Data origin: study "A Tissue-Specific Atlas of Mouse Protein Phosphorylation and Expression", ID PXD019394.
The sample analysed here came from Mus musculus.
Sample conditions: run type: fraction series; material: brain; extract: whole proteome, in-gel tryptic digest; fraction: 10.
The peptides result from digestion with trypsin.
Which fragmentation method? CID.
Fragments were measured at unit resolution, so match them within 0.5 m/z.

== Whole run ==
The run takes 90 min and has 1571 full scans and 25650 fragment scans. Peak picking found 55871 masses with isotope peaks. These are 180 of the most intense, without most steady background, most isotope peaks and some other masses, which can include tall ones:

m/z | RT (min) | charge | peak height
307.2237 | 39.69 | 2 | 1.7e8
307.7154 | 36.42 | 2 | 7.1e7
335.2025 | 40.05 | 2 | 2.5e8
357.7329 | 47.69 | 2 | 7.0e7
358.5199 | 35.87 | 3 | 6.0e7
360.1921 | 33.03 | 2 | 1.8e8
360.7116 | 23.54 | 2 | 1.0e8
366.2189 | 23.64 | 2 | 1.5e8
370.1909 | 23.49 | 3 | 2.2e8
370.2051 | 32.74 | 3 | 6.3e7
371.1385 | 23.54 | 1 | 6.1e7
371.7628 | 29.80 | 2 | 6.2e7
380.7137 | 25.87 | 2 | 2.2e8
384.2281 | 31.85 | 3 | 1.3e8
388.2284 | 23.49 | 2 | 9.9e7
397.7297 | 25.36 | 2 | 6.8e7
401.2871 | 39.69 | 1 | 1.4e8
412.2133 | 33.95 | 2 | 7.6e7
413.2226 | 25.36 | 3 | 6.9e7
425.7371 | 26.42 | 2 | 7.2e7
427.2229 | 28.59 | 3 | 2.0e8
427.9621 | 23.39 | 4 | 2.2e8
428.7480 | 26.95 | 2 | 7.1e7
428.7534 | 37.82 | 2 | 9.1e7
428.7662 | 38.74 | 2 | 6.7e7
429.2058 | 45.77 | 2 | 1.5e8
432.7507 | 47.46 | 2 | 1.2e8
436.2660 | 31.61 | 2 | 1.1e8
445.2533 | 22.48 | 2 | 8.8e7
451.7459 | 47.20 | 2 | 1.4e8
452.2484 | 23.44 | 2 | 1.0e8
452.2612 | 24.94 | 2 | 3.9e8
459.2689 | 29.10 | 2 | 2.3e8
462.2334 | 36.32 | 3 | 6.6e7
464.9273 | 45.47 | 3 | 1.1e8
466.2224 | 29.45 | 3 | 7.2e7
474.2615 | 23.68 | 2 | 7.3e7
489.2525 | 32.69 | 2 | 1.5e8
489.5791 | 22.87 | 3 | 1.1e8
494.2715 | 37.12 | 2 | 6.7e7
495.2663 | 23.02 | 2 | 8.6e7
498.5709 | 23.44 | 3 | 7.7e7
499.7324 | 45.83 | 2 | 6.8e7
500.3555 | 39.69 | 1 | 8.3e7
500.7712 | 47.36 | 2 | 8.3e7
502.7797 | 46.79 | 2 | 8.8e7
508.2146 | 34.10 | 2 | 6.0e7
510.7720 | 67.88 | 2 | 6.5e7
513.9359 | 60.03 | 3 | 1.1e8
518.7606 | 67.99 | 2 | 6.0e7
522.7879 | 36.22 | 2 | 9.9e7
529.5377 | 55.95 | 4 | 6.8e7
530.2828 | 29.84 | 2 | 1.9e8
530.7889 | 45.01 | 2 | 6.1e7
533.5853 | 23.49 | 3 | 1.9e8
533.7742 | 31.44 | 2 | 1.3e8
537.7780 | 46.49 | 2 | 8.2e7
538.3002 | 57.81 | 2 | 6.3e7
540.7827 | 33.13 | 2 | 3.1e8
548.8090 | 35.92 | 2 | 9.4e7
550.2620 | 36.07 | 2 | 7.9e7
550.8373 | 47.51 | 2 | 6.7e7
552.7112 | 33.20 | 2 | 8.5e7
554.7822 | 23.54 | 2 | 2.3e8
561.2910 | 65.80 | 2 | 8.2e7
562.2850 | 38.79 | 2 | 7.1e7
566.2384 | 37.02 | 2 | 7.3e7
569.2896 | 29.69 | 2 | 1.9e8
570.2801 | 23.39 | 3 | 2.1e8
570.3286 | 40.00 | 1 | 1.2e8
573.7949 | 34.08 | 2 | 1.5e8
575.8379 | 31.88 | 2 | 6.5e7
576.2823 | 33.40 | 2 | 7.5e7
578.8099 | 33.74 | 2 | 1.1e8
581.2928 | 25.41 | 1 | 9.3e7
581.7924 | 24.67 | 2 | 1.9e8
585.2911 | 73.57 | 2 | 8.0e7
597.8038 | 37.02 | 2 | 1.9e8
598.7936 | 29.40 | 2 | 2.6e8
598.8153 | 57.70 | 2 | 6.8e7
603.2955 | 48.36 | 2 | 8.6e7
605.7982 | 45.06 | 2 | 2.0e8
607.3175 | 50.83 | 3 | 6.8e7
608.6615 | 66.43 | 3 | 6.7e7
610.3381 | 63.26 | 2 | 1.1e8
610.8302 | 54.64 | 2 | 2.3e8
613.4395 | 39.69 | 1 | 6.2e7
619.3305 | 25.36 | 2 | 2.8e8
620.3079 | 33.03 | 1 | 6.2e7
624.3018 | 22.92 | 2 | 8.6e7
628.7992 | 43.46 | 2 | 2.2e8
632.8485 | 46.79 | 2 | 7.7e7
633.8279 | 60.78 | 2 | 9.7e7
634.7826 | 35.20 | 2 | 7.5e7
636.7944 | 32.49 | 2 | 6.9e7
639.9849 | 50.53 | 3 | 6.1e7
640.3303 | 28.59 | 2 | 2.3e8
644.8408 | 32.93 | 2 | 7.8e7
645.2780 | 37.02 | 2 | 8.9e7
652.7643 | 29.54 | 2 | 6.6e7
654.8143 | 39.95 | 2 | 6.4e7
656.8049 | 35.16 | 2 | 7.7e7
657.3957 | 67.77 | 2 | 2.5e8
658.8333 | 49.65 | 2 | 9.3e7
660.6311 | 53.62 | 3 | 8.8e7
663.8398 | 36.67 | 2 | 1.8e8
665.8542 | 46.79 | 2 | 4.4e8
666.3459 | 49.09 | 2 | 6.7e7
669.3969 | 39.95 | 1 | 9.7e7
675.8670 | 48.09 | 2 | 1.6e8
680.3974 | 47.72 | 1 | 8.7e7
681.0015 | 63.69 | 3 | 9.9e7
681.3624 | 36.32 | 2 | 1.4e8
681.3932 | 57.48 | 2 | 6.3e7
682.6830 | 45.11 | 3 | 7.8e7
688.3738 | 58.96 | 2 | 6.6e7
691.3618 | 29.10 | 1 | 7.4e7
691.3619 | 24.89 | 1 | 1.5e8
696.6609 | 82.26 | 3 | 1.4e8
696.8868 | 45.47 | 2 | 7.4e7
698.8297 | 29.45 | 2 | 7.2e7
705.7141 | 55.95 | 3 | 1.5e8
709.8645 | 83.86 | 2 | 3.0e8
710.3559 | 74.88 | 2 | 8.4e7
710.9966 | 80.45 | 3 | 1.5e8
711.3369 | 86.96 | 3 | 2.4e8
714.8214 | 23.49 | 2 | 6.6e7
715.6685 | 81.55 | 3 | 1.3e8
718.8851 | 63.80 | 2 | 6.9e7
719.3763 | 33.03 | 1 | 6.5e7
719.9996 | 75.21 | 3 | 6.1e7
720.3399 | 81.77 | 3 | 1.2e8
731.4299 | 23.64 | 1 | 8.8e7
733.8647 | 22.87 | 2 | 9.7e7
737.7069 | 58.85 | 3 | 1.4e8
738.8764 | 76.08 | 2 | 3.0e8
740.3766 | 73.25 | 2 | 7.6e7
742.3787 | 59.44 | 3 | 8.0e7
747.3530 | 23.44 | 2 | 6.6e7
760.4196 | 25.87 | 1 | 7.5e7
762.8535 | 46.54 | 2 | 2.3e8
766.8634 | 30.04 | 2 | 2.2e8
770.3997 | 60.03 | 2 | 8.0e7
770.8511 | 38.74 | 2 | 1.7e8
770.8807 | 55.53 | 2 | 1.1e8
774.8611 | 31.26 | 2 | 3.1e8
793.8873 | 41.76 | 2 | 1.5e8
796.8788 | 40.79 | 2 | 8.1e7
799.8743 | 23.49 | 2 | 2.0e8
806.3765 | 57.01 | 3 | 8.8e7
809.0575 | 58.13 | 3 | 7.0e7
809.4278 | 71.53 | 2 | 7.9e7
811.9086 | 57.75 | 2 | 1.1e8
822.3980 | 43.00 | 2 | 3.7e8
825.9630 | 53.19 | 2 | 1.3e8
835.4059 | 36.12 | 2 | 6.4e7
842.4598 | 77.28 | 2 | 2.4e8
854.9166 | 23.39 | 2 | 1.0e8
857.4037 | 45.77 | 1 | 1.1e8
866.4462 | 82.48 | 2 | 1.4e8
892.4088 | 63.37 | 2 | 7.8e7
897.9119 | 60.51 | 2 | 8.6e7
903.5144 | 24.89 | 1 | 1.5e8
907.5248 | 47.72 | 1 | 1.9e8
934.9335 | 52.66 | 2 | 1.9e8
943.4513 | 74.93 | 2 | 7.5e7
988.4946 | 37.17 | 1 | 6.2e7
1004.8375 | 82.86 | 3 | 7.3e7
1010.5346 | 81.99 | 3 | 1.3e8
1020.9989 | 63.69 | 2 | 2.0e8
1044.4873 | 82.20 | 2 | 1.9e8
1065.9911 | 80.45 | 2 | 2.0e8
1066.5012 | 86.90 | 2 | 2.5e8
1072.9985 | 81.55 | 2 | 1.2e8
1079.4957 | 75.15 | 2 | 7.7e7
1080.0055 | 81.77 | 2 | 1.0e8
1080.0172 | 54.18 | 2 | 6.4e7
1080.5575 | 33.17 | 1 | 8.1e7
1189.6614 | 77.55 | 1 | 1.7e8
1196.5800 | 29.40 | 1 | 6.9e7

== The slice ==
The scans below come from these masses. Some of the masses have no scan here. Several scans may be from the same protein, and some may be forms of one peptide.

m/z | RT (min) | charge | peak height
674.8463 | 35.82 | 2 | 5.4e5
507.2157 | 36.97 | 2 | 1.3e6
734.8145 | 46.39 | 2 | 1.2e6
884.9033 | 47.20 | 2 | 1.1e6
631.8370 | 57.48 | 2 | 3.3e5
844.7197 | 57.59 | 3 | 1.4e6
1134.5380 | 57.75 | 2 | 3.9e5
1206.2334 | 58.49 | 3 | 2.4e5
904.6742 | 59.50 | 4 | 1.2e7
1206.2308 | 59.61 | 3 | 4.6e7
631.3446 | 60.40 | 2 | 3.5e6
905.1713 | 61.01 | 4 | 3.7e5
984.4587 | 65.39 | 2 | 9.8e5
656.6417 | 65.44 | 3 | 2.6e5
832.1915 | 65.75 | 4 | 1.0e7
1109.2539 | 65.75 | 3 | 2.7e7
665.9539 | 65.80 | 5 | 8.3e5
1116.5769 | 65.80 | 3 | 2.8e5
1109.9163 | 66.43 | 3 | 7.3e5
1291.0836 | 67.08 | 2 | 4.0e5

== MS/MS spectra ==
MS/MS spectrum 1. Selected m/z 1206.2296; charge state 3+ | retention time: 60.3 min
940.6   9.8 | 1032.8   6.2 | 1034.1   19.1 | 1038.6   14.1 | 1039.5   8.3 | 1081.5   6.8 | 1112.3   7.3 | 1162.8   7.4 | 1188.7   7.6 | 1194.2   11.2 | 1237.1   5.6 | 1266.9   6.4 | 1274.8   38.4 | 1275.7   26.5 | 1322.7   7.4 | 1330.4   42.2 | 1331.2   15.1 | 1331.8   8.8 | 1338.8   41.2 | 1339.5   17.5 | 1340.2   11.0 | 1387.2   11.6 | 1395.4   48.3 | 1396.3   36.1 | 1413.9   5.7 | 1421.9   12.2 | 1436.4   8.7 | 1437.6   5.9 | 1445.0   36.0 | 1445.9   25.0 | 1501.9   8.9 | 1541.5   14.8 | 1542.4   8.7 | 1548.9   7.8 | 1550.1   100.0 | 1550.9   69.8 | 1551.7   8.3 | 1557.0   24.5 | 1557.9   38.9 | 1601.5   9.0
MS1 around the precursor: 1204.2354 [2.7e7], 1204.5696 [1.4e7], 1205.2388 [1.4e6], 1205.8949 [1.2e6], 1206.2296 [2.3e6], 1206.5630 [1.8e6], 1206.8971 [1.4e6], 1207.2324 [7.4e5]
Peak labels: 1038.6 [y(9)], 1274.8 [y(24)^2+], 1445.0 [y(27)^2+ +VIQ], 1501.9 [y(28)^2+ +I], 1034.1 [y(29)^3+ +P], 940.6 [b(9)], 1338.8 [b(26)^2+], 1436.4 [y(27)-H2O^2+], 1541.5 [y(29)-H2O^2+], 1550.1 [y(29)^2+ or y(14)], 1039.5 [y(9) 13C]
Suggested sequence: EATDTPIVIQPASATETTQLTADSHPSYHTDGFN(+0.98), 40%; alternatively EATDTPIVIQPASATETTQLTADSHPSYHTDGFN with an M+1 precursor, 35%; alternatively EATDTPIVIQPASATETTQ(+0.98)LTADSHPSYHTDGFN, 5%

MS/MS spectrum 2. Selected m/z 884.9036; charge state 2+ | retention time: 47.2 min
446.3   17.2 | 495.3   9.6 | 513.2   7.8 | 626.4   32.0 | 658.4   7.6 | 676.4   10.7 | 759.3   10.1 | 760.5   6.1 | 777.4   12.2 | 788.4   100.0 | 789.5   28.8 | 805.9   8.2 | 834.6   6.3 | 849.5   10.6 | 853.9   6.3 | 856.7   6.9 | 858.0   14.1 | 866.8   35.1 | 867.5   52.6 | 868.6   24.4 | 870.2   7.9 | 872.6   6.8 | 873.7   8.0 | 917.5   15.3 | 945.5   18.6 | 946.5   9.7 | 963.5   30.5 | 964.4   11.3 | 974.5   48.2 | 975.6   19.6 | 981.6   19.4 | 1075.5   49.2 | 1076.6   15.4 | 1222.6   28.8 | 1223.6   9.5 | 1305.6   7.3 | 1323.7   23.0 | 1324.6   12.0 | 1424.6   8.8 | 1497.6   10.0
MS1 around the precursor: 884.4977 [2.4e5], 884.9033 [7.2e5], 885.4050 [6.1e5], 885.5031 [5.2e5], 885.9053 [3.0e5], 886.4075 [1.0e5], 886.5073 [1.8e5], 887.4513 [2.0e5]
Peak labels: 788.4 [y(6)], 917.5 [y(7) +E], 974.5 [y(8) +G], 1075.5 [y(9) +T], 1222.6 [y(10) +F], 1424.6 [y(12) +TT], 805.9 [y(14)^2+ +SV], 849.5 [y(15)^2+ +S], 981.6 [b(10)], 1497.6 [b(14)], 676.4 [b(7)-H2O], 777.4 [b(8)-H2O], 834.6 [b(9)-H2O], 963.5 [b(10)-H2O], 446.3 [y(3) or b(5)], 1323.7 [y(11) or b(13)], 789.5 [y(6) 13C], 964.4 [b(10)-H2O 13C], 975.6 [y(8) 13C], 1076.6 [y(9) 13C], 1223.6 [y(10) 13C]
Suggested sequence: ASSVTTFTGEPNMC(+71.04)PR, 70%

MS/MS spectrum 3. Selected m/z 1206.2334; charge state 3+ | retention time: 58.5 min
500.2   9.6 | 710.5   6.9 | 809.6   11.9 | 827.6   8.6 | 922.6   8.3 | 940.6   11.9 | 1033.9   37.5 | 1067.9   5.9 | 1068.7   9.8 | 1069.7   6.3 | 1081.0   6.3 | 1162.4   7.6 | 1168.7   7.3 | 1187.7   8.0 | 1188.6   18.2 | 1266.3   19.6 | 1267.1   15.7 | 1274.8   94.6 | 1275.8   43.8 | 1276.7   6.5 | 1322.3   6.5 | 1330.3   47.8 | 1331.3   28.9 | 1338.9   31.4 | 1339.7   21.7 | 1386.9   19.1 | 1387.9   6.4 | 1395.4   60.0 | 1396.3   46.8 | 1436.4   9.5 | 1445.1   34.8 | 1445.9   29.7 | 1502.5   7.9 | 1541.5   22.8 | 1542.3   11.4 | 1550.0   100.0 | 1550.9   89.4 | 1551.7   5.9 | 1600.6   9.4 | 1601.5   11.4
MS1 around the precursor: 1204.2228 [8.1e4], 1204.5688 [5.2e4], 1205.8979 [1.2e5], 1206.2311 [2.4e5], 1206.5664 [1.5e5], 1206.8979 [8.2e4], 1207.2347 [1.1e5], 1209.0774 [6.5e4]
Peak labels: 1274.8 [y(24)^2+], 1395.4 [y(26)^2+ +IQ], 1445.1 [y(27)^2+ +V], 1550.0 [y(29)^2+ +PI], 1033.9 [y(29)^3+], 1600.6 [y(30)^2+ +T], 827.6 [b(8)], 1068.7 [b(10) +IQ], 500.2 [b(5)-H2O], 710.5 [b(7)-H2O], 809.6 [b(8)-H2O], 922.6 [b(9)-H2O], 940.6 [b(9) or y(8)], 1338.9 [y(25)^2+ or b(26)^2+], 1069.7 [b(10) 13C]
Suggested sequence: EATDTPIVIQPASATETTQLTADSHPSYHTDGFN with an M+1 precursor, 30%; alternatively EATDTPIVIQPASATETTQLTADSHPSYHTDGFN(+0.98), 20%

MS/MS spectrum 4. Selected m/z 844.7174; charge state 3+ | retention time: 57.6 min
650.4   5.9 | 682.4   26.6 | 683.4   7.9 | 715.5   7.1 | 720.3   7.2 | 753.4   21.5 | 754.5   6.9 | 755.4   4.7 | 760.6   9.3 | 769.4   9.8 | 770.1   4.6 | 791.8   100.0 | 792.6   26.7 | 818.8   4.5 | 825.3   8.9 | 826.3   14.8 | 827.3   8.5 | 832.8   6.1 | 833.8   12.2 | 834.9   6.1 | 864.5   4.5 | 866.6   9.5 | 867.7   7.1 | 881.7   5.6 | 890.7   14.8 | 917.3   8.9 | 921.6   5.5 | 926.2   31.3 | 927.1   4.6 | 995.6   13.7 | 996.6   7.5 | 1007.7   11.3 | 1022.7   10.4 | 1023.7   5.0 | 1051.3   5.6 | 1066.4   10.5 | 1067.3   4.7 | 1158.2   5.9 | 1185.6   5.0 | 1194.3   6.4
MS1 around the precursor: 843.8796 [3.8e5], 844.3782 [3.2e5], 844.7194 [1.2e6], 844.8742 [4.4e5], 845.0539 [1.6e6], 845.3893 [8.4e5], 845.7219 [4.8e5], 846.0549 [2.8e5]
Peak labels: 682.4 [y(6)], 753.4 [y(7) +A], 866.6 [y(8) +I], 995.6 [y(9) +E], 769.4 [b(13)^2+], 890.7 [b(15)^2+ +EI], 926.2 [b(16)^2+ +A], 1007.7 [b(17)^2+ +Y], 1051.3 [b(18)^2+ +S], 1158.2 [b(20)^2+ +DV], 760.6 [b(13)-H2O^2+], 754.5 [y(7) 13C], 996.6 [y(9) 13C]
Suggested sequence: DEFTNTC(+57.02)PSDK(+14.02)EVEIAYSDVAK, 10%; alternatively DEFTNTC(+57.02)PSDKE(+14.02)VEIAYSDVAK, 10%; alternatively D(+14.02)EFTNTC(+57.02)PSDKEVEIAYSDVAK, 5%; alternatively DE(+14.02)FTNTC(+57.02)PSDKEVEIAYSDVAK, 5%

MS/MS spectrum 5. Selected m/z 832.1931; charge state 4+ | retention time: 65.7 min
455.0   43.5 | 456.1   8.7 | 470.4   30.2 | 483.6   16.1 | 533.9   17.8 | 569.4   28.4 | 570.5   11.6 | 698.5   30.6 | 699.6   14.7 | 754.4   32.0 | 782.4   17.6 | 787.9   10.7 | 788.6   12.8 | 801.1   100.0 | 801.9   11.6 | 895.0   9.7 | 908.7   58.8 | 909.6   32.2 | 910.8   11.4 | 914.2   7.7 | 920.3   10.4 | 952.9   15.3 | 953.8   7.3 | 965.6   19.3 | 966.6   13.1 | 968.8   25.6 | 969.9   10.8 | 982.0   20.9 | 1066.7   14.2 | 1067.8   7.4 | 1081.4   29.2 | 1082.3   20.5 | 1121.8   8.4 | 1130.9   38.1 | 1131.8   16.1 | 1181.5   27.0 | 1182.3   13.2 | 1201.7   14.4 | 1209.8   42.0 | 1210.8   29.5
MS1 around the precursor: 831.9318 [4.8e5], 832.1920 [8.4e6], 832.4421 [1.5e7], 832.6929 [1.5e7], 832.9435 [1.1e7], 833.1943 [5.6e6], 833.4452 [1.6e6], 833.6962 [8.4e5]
Peak labels: 470.4 [y(4)], 569.4 [y(5) +V], 698.5 [y(6) +E], 908.7 [y(8) +PI], 455.0 [y(8)^2+], 965.6 [y(9) +G], 483.6 [y(9)^2+], 1066.7 [y(10) +T], 533.9 [y(10)^2+], 968.8 [b(19)^2+], 1081.4 [b(21)^2+ +PQ], 1130.9 [b(22)^2+ +V], 1181.5 [b(23)^2+ +T], 1209.8 [b(24)^2+ +G], 1121.8 [b(22)-H2O^2+], 570.5 [y(5) 13C], 699.6 [y(6) 13C], 909.6 [y(8) 13C], 966.6 [y(9) 13C], 1067.8 [y(10) 13C]
Suggested sequence: GVNIGGAGSYIYEKPQTEAPQVTGPIEVPVVR, 90%

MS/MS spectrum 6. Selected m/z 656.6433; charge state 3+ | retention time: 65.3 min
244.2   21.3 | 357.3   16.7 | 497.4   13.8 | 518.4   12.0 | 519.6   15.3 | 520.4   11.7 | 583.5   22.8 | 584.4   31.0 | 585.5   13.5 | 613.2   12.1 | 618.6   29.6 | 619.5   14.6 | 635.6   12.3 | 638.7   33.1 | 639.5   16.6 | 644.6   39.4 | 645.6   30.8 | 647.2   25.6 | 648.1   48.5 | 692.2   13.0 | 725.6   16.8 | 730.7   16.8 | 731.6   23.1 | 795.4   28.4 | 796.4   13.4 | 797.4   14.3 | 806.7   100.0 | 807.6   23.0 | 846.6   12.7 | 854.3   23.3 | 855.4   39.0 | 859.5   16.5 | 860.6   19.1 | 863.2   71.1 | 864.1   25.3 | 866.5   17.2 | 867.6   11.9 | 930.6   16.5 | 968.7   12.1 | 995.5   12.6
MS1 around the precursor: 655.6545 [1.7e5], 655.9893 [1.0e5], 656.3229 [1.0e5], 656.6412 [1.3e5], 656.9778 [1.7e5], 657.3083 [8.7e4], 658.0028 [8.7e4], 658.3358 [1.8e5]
Peak labels: 244.2 [y(2) +PK], 357.3 [y(3) +L], 584.4 [y(5) +NL], 859.5 [y(7) +DC(+57.02)], 930.6 [y(8) +A], 613.2 [b(11)^2+], 806.7 [b(14)^2+ +C(+57.02)NL], 863.2 [b(15)^2+ +L], 585.5 [y(5) 13C]
Suggested sequence: FLDGDEM(+15.99)TLADC(+57.02)NLLPK, 90%

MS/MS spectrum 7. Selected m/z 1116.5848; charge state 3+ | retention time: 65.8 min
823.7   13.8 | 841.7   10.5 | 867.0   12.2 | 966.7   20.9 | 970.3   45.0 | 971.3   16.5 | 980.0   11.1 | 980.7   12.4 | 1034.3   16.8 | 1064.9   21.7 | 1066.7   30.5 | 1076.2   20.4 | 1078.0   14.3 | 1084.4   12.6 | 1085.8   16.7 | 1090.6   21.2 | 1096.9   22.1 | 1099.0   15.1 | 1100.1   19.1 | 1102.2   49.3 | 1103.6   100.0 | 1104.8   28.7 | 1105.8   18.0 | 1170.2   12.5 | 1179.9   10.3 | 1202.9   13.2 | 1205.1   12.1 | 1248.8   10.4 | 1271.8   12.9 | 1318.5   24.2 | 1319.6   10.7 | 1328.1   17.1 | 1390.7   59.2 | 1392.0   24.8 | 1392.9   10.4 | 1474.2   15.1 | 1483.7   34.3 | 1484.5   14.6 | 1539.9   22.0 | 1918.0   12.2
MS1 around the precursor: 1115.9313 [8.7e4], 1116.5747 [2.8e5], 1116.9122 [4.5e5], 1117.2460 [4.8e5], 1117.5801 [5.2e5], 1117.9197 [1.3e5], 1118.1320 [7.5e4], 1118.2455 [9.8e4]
Peak labels: 1066.7 [y(10)], 1390.7 [y(13) +PQV], 970.3 [y(18)^2+], 1034.3 [y(19)^2+ +K], 1099.0 [y(20)^2+ +E], 1179.9 [y(21)^2+ +Y], 1318.5 [y(23)^2+ +YI], 1064.9 [y(30)^3+]
Suggested sequence: GVNIGGAGSYIYEKPQTEAPQVTGPIEVPVVR + a sodium ion in place of a proton (+21.982 Da) (site open), 40%

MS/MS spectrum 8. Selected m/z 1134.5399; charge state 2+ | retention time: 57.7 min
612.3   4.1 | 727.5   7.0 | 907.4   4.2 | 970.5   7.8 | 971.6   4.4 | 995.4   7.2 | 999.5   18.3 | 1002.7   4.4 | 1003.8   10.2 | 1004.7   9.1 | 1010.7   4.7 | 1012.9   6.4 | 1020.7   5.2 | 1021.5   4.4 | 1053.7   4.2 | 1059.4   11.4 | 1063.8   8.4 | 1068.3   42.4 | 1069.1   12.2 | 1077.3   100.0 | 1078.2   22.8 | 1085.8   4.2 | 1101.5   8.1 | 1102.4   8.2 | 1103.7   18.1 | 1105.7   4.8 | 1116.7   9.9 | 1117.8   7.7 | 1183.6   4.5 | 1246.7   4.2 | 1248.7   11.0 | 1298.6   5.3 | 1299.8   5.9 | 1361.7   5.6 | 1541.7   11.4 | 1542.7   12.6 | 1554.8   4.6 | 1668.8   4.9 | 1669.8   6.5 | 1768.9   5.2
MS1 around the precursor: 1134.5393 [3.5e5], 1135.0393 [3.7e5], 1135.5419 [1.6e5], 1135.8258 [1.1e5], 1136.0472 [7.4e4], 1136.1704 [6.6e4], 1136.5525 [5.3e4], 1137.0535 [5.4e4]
Peak labels: 970.5 [y(9)], 1085.8 [y(10) +D], 1248.7 [y(11) +Y], 1361.7 [y(12) +I], 1668.8 [y(15) +GSY], 999.5 [y(19)^2+], 907.4 [b(10)], 1020.7 [b(11) +I], 1183.6 [b(12) +Y], 1298.6 [b(13) +D], 1541.7 [b(15) +KD], 1077.3 [b(21)^2+], 612.3 [y(6)-H2O], 1002.7 [b(11)-H2O], 1068.3 [b(21)-H2O^2+], 971.6 [y(9) 13C], 1542.7 [b(15) 13C]
Suggested sequence: GVN(+0.98)TGAVGSYIYDKDPEGTVQP, 35%

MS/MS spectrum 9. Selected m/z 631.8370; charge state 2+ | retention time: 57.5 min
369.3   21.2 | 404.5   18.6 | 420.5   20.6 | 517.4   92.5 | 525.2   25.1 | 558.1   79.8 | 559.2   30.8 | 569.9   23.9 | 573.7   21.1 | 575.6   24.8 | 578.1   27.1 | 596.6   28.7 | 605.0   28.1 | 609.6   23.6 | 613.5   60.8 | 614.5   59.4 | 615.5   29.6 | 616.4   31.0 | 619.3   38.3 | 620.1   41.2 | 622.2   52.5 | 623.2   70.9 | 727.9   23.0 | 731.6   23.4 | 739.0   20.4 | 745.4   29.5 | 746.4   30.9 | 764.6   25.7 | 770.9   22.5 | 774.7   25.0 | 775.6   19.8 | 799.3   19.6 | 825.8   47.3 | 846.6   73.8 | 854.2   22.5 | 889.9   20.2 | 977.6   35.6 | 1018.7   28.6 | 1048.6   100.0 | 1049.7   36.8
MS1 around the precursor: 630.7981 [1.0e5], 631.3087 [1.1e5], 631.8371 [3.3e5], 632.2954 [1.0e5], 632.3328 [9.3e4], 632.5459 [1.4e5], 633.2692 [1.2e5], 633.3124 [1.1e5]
Peak labels: 517.4 [y(5)], 731.6 [y(7) +TI], 846.6 [y(8) +D], 977.6 [y(9) +M], 1048.6 [y(10) +A], 746.4 [b(7)], 623.2 [precursor-H2O^2+], 1049.7 [y(10) 13C]
Suggested sequence: TLAMDTILAN(+0.98)AK, 90%

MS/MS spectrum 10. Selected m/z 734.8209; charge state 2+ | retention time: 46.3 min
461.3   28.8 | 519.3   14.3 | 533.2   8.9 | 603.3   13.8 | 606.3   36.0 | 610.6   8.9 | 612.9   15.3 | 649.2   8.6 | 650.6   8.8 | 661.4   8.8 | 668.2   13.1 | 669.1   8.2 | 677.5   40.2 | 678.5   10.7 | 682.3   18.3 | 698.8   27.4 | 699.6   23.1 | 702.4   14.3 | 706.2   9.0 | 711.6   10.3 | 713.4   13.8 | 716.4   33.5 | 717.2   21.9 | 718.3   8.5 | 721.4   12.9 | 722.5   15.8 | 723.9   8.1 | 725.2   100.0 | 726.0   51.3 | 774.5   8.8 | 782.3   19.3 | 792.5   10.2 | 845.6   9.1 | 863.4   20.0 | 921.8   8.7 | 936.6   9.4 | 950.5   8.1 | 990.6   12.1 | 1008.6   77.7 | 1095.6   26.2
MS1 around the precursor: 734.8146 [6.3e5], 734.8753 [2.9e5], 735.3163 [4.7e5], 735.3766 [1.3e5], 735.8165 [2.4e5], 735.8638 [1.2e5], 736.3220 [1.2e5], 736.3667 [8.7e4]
Peak labels: 519.3 [y(4)], 606.3 [y(5) +S], 677.5 [y(6) +A], 1008.6 [y(9) +PYA], 1095.6 [y(10) +S], 612.9 [y(11)^2+ +E], 461.3 [b(4)], 721.4 [b(6) +PY], 792.5 [b(7) +A], 863.4 [b(8) +A], 950.5 [b(9) +S], 990.6 [y(9)-H2O], 774.5 [b(7)-H2O], 678.5 [y(6) 13C]
Suggested sequence: DEESPYAASLYHS, 90%

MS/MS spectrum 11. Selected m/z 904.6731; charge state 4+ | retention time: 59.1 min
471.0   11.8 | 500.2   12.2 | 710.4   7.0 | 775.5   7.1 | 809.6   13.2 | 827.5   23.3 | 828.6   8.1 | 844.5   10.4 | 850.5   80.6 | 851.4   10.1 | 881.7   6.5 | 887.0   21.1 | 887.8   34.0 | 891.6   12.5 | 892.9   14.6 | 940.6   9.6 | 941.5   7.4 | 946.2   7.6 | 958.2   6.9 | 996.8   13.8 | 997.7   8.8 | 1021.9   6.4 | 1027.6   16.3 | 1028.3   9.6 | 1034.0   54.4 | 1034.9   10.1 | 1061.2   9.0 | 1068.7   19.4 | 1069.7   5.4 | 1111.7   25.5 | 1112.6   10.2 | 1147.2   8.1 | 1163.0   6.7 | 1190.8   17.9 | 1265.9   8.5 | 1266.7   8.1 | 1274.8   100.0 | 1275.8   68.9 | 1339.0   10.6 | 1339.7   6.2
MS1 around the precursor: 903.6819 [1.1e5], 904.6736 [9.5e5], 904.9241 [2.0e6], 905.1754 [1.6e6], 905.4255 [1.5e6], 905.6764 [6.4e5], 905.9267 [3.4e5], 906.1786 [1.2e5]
Peak labels: 946.2 [y(17)^2+], 996.8 [y(18)^2+ +T], 1061.2 [y(19)^2+ +E], 1147.2 [y(21)^2+ +AT], 1190.8 [y(22)^2+ +S], 1274.8 [y(24)^2+ +PA], 850.5 [y(24)^3+], 892.9 [y(25)^3+ +Q], 1034.0 [y(29)^3+], 1163.0 [y(33)^3+], 827.5 [b(8)], 1068.7 [b(10) +IQ], 1021.9 [b(29)^3+], 1265.9 [y(24)-H2O^2+], 500.2 [b(5)-H2O], 710.4 [b(7)-H2O], 809.6 [b(8)-H2O], 471.0 [y(8)^2+ or b(9)^2+], 940.6 [b(9) or y(8)], 1111.7 [y(20)^2+ or b(22)-H2O^2+], 1339.0 [b(26)^2+ or y(25)^2+], 828.6 [b(8) 13C], 1069.7 [b(10) 13C]
Suggested sequence: EATDTPIVIQPASATETTQLTADSHPSYHTDGFN, 90%

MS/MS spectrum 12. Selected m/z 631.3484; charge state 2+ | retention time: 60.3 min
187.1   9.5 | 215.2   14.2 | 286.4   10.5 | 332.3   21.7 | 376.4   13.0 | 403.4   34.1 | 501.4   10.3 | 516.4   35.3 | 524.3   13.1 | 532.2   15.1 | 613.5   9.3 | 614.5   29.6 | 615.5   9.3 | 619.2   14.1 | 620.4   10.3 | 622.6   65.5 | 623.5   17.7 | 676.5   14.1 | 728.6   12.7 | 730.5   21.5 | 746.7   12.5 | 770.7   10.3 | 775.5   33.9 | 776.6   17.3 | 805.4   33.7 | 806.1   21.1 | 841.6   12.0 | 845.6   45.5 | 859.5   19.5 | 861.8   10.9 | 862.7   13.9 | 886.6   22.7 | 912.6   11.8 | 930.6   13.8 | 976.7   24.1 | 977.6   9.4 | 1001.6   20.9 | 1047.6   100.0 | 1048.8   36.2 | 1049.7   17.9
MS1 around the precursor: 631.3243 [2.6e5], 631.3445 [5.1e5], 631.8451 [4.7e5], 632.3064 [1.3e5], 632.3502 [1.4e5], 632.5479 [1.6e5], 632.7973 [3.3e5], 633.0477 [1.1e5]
Peak labels: 332.3 [y(3) +NAK], 403.4 [y(4) +A], 516.4 [y(5) +L], 730.5 [y(7) +TI], 845.6 [y(8) +D], 976.7 [y(9) +M], 1047.6 [y(10) +A], 524.3 [y(10)^2+], 215.2 [b(2) +TL], 286.4 [b(3) +A], 859.5 [b(8)], 930.6 [b(9) +A], 841.6 [b(8)-H2O], 912.6 [b(9)-H2O], 187.1 [a(2)], 622.6 [precursor-H2O^2+], 977.6 [y(9) 13C], 1048.8 [y(10) 13C]
Suggested sequence: TLAMDTILANAK, 90%

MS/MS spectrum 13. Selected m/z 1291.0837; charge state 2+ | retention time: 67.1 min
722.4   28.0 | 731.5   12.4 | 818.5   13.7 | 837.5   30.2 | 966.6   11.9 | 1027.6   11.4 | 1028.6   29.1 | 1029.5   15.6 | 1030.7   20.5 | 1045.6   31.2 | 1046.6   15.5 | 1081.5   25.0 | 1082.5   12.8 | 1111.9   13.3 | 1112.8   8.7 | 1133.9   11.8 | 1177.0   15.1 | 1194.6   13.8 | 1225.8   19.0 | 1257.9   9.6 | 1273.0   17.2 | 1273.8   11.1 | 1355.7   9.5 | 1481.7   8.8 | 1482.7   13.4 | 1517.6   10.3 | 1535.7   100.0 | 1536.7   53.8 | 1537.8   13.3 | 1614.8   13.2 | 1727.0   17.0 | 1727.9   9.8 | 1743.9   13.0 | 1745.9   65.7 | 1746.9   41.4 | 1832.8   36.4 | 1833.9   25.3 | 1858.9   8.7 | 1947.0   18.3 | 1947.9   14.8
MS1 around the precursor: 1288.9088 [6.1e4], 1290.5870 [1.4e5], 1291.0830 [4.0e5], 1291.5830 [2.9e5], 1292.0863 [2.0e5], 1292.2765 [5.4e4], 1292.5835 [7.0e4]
Peak labels: 722.4 [y(6)], 837.5 [y(7) +N(+0.98)], 966.6 [y(8) +E], 1081.5 [y(9) +D], 1194.6 [y(10) +I], 1535.7 [y(13) +PDE], 1745.9 [y(15) +PL], 1832.8 [y(16) +S], 1947.0 [y(17) +N], 1030.7 [y(18)^2+ +L], 1045.6 [b(9)], 1614.8 [b(14)], 1743.9 [b(15) +E], 1858.9 [b(16) +N(+0.98)], 1517.6 [y(13)-H2O], 731.5 [b(6)-NH3], 818.5 [b(7)-NH3], 1027.6 [b(9)-H2O], 1028.6 [b(9)-NH3], 1481.7 [b(13)-H2O], 1029.5 [b(9)-NH3 13C], 1046.6 [b(9) 13C], 1082.5 [y(9) 13C], 1536.7 [y(13) 13C], 1746.9 [y(15) 13C], 1833.9 [y(16) 13C], 1947.9 [y(17) 13C]
Suggested sequence: LDEYLNSPLPDEIDEN(+0.98)SMEDIK with an M+1 precursor, 90%

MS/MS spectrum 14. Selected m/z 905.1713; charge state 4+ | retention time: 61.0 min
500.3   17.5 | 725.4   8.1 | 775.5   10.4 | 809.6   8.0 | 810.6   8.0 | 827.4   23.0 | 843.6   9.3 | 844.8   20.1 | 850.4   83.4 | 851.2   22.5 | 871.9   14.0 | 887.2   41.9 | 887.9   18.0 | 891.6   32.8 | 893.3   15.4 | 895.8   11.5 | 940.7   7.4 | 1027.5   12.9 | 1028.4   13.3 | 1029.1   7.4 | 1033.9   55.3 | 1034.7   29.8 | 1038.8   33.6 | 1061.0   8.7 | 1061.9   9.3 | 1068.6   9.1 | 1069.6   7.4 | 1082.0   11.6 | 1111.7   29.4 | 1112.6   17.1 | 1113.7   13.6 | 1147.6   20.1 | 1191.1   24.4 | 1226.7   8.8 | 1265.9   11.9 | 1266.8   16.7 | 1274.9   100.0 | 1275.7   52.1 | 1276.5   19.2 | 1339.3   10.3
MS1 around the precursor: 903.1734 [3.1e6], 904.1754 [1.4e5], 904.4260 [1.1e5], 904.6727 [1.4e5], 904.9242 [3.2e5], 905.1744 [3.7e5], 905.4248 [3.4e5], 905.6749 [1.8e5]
Peak labels: 775.5 [y(14)^2+], 1191.1 [y(22)^2+], 1226.7 [y(23)^2+ +A], 1274.9 [y(24)^2+ +P], 850.4 [y(24)^3+], 1339.3 [y(25)^2+ +Q], 893.3 [y(25)^3+], 1033.9 [y(29)^3+], 827.4 [b(8)], 940.7 [b(9) +I], 1068.6 [b(10) +Q], 1034.7 [b(20)^2+], 500.3 [b(5)-H2O], 809.6 [b(8)-H2O], 1111.7 [b(22)-H2O^2+ or y(20)^2+], 1147.6 [y(21)^2+ or b(11)-H2O], 1069.6 [b(10) 13C]
Suggested sequence: EATDTPIVIQPASATETTQLTADSHPSYHTDGFN(+0.98) with an M+1 precursor, 90%

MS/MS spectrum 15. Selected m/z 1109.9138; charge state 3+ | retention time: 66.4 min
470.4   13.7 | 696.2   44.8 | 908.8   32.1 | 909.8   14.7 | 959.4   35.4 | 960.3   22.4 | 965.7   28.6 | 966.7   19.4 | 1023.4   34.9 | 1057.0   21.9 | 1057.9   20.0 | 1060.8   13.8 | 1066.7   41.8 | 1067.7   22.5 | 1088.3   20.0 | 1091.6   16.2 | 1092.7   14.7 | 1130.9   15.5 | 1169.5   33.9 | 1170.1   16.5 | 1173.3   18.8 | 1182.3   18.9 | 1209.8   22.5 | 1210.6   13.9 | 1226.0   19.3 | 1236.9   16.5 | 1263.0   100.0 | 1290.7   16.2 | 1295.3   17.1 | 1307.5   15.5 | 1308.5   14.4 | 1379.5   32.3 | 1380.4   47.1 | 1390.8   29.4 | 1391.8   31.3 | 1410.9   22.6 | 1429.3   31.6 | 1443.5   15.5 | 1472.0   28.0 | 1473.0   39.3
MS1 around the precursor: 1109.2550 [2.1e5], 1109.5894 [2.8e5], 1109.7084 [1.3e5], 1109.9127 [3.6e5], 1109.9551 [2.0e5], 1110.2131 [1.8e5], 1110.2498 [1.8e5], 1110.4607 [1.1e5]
Peak labels: 470.4 [y(4)], 908.8 [y(8)], 965.7 [y(9) +G], 1066.7 [y(10) +T], 1391.8 [y(13) +PQ(+0.98)V], 959.4 [y(18)^2+], 1023.4 [y(19)^2+ +K], 1088.3 [y(20)^2+ +E], 1169.5 [y(21)^2+ +Y], 1410.9 [b(14)], 1182.3 [b(23)^2+], 1173.3 [b(23)-H2O^2+], 909.8 [y(8) 13C], 966.7 [y(9) 13C], 1067.7 [y(10) 13C]
Suggested sequence: GVN(+0.98)IGGAGSYIYEKPQTEAPQ(+0.98)VTGPIEVPVVR, 30%; alternatively GVN(+0.98)IGGAGSYIYEKPQ(+0.98)TEAPQVTGPIEVPVVR, 25%; alternatively GVNIGGAGSYIYEKPQTEAPQ(+0.98)VTGPIEVPVVR with an M+1 precursor, 25%

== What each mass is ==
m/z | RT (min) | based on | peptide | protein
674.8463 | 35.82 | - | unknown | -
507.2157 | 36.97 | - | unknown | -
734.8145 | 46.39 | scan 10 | DEESPYAASLYHS | Lysmd2
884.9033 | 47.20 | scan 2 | ASSVTTFTGEPNMC(+71.04)PR (uncertain) | Crip2, if the peptide is right
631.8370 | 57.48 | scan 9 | TLAMDTILAN(+0.98)AK | Gnpda2
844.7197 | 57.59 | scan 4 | DEFTNTC(+57.02)PSDK(+14.02)EVEIAYSDVAK (only a guess) | Clic4, if the peptide is right
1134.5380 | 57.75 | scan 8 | GVN(+0.98)TGAVGSYIYDKDPEGTVQP (only a guess) | Crip2, if the peptide is right
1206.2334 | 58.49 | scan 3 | EATDTPIVIQPASATETTQLTADSHPSYHTDGFN with an M+1 precursor (only a guess) | Dnajc5, if the peptide is right
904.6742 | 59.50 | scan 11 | EATDTPIVIQPASATETTQLTADSHPSYHTDGFN | Dnajc5
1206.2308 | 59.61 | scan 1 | EATDTPIVIQPASATETTQLTADSHPSYHTDGFN(+0.98) (only a guess) | Dnajc5, if the peptide is right
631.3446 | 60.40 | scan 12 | TLAMDTILANAK | Gnpda2
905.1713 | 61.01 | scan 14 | EATDTPIVIQPASATETTQLTADSHPSYHTDGFN(+0.98) with an M+1 precursor | Dnajc5
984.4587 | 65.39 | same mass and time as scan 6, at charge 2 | FLDGDEM(+15.99)TLADC(+57.02)NLLPK | Clic4
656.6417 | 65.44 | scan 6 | FLDGDEM(+15.99)TLADC(+57.02)NLLPK | Clic4
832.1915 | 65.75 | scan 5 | GVNIGGAGSYIYEKPQTEAPQVTGPIEVPVVR | Crip2
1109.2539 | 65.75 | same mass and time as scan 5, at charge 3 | GVNIGGAGSYIYEKPQTEAPQVTGPIEVPVVR | Crip2
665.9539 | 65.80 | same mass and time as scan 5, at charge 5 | GVNIGGAGSYIYEKPQTEAPQVTGPIEVPVVR | Crip2
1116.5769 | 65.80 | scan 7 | GVNIGGAGSYIYEKPQTEAPQVTGPIEVPVVR, carrying a sodium ion in place of a proton (+21.982 Da) at an undetermined site (only a guess) | Crip2, if the peptide is right
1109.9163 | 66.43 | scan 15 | GVN(+0.98)IGGAGSYIYEKPQTEAPQ(+0.98)VTGPIEVPVVR (only a guess) | Crip2, if the peptide is right
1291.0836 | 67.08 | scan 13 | LDEYLNSPLPDEIDEN(+0.98)SMEDIK with an M+1 precursor | Clic4

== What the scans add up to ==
- Scans 6 and 13: 2 peptides of Chloride intracellular channel protein 4 (Clic4, Q9QYB1). These scans cover residues 151-172 and 178-194 of its 253 residues. Scan 4 may belong here too.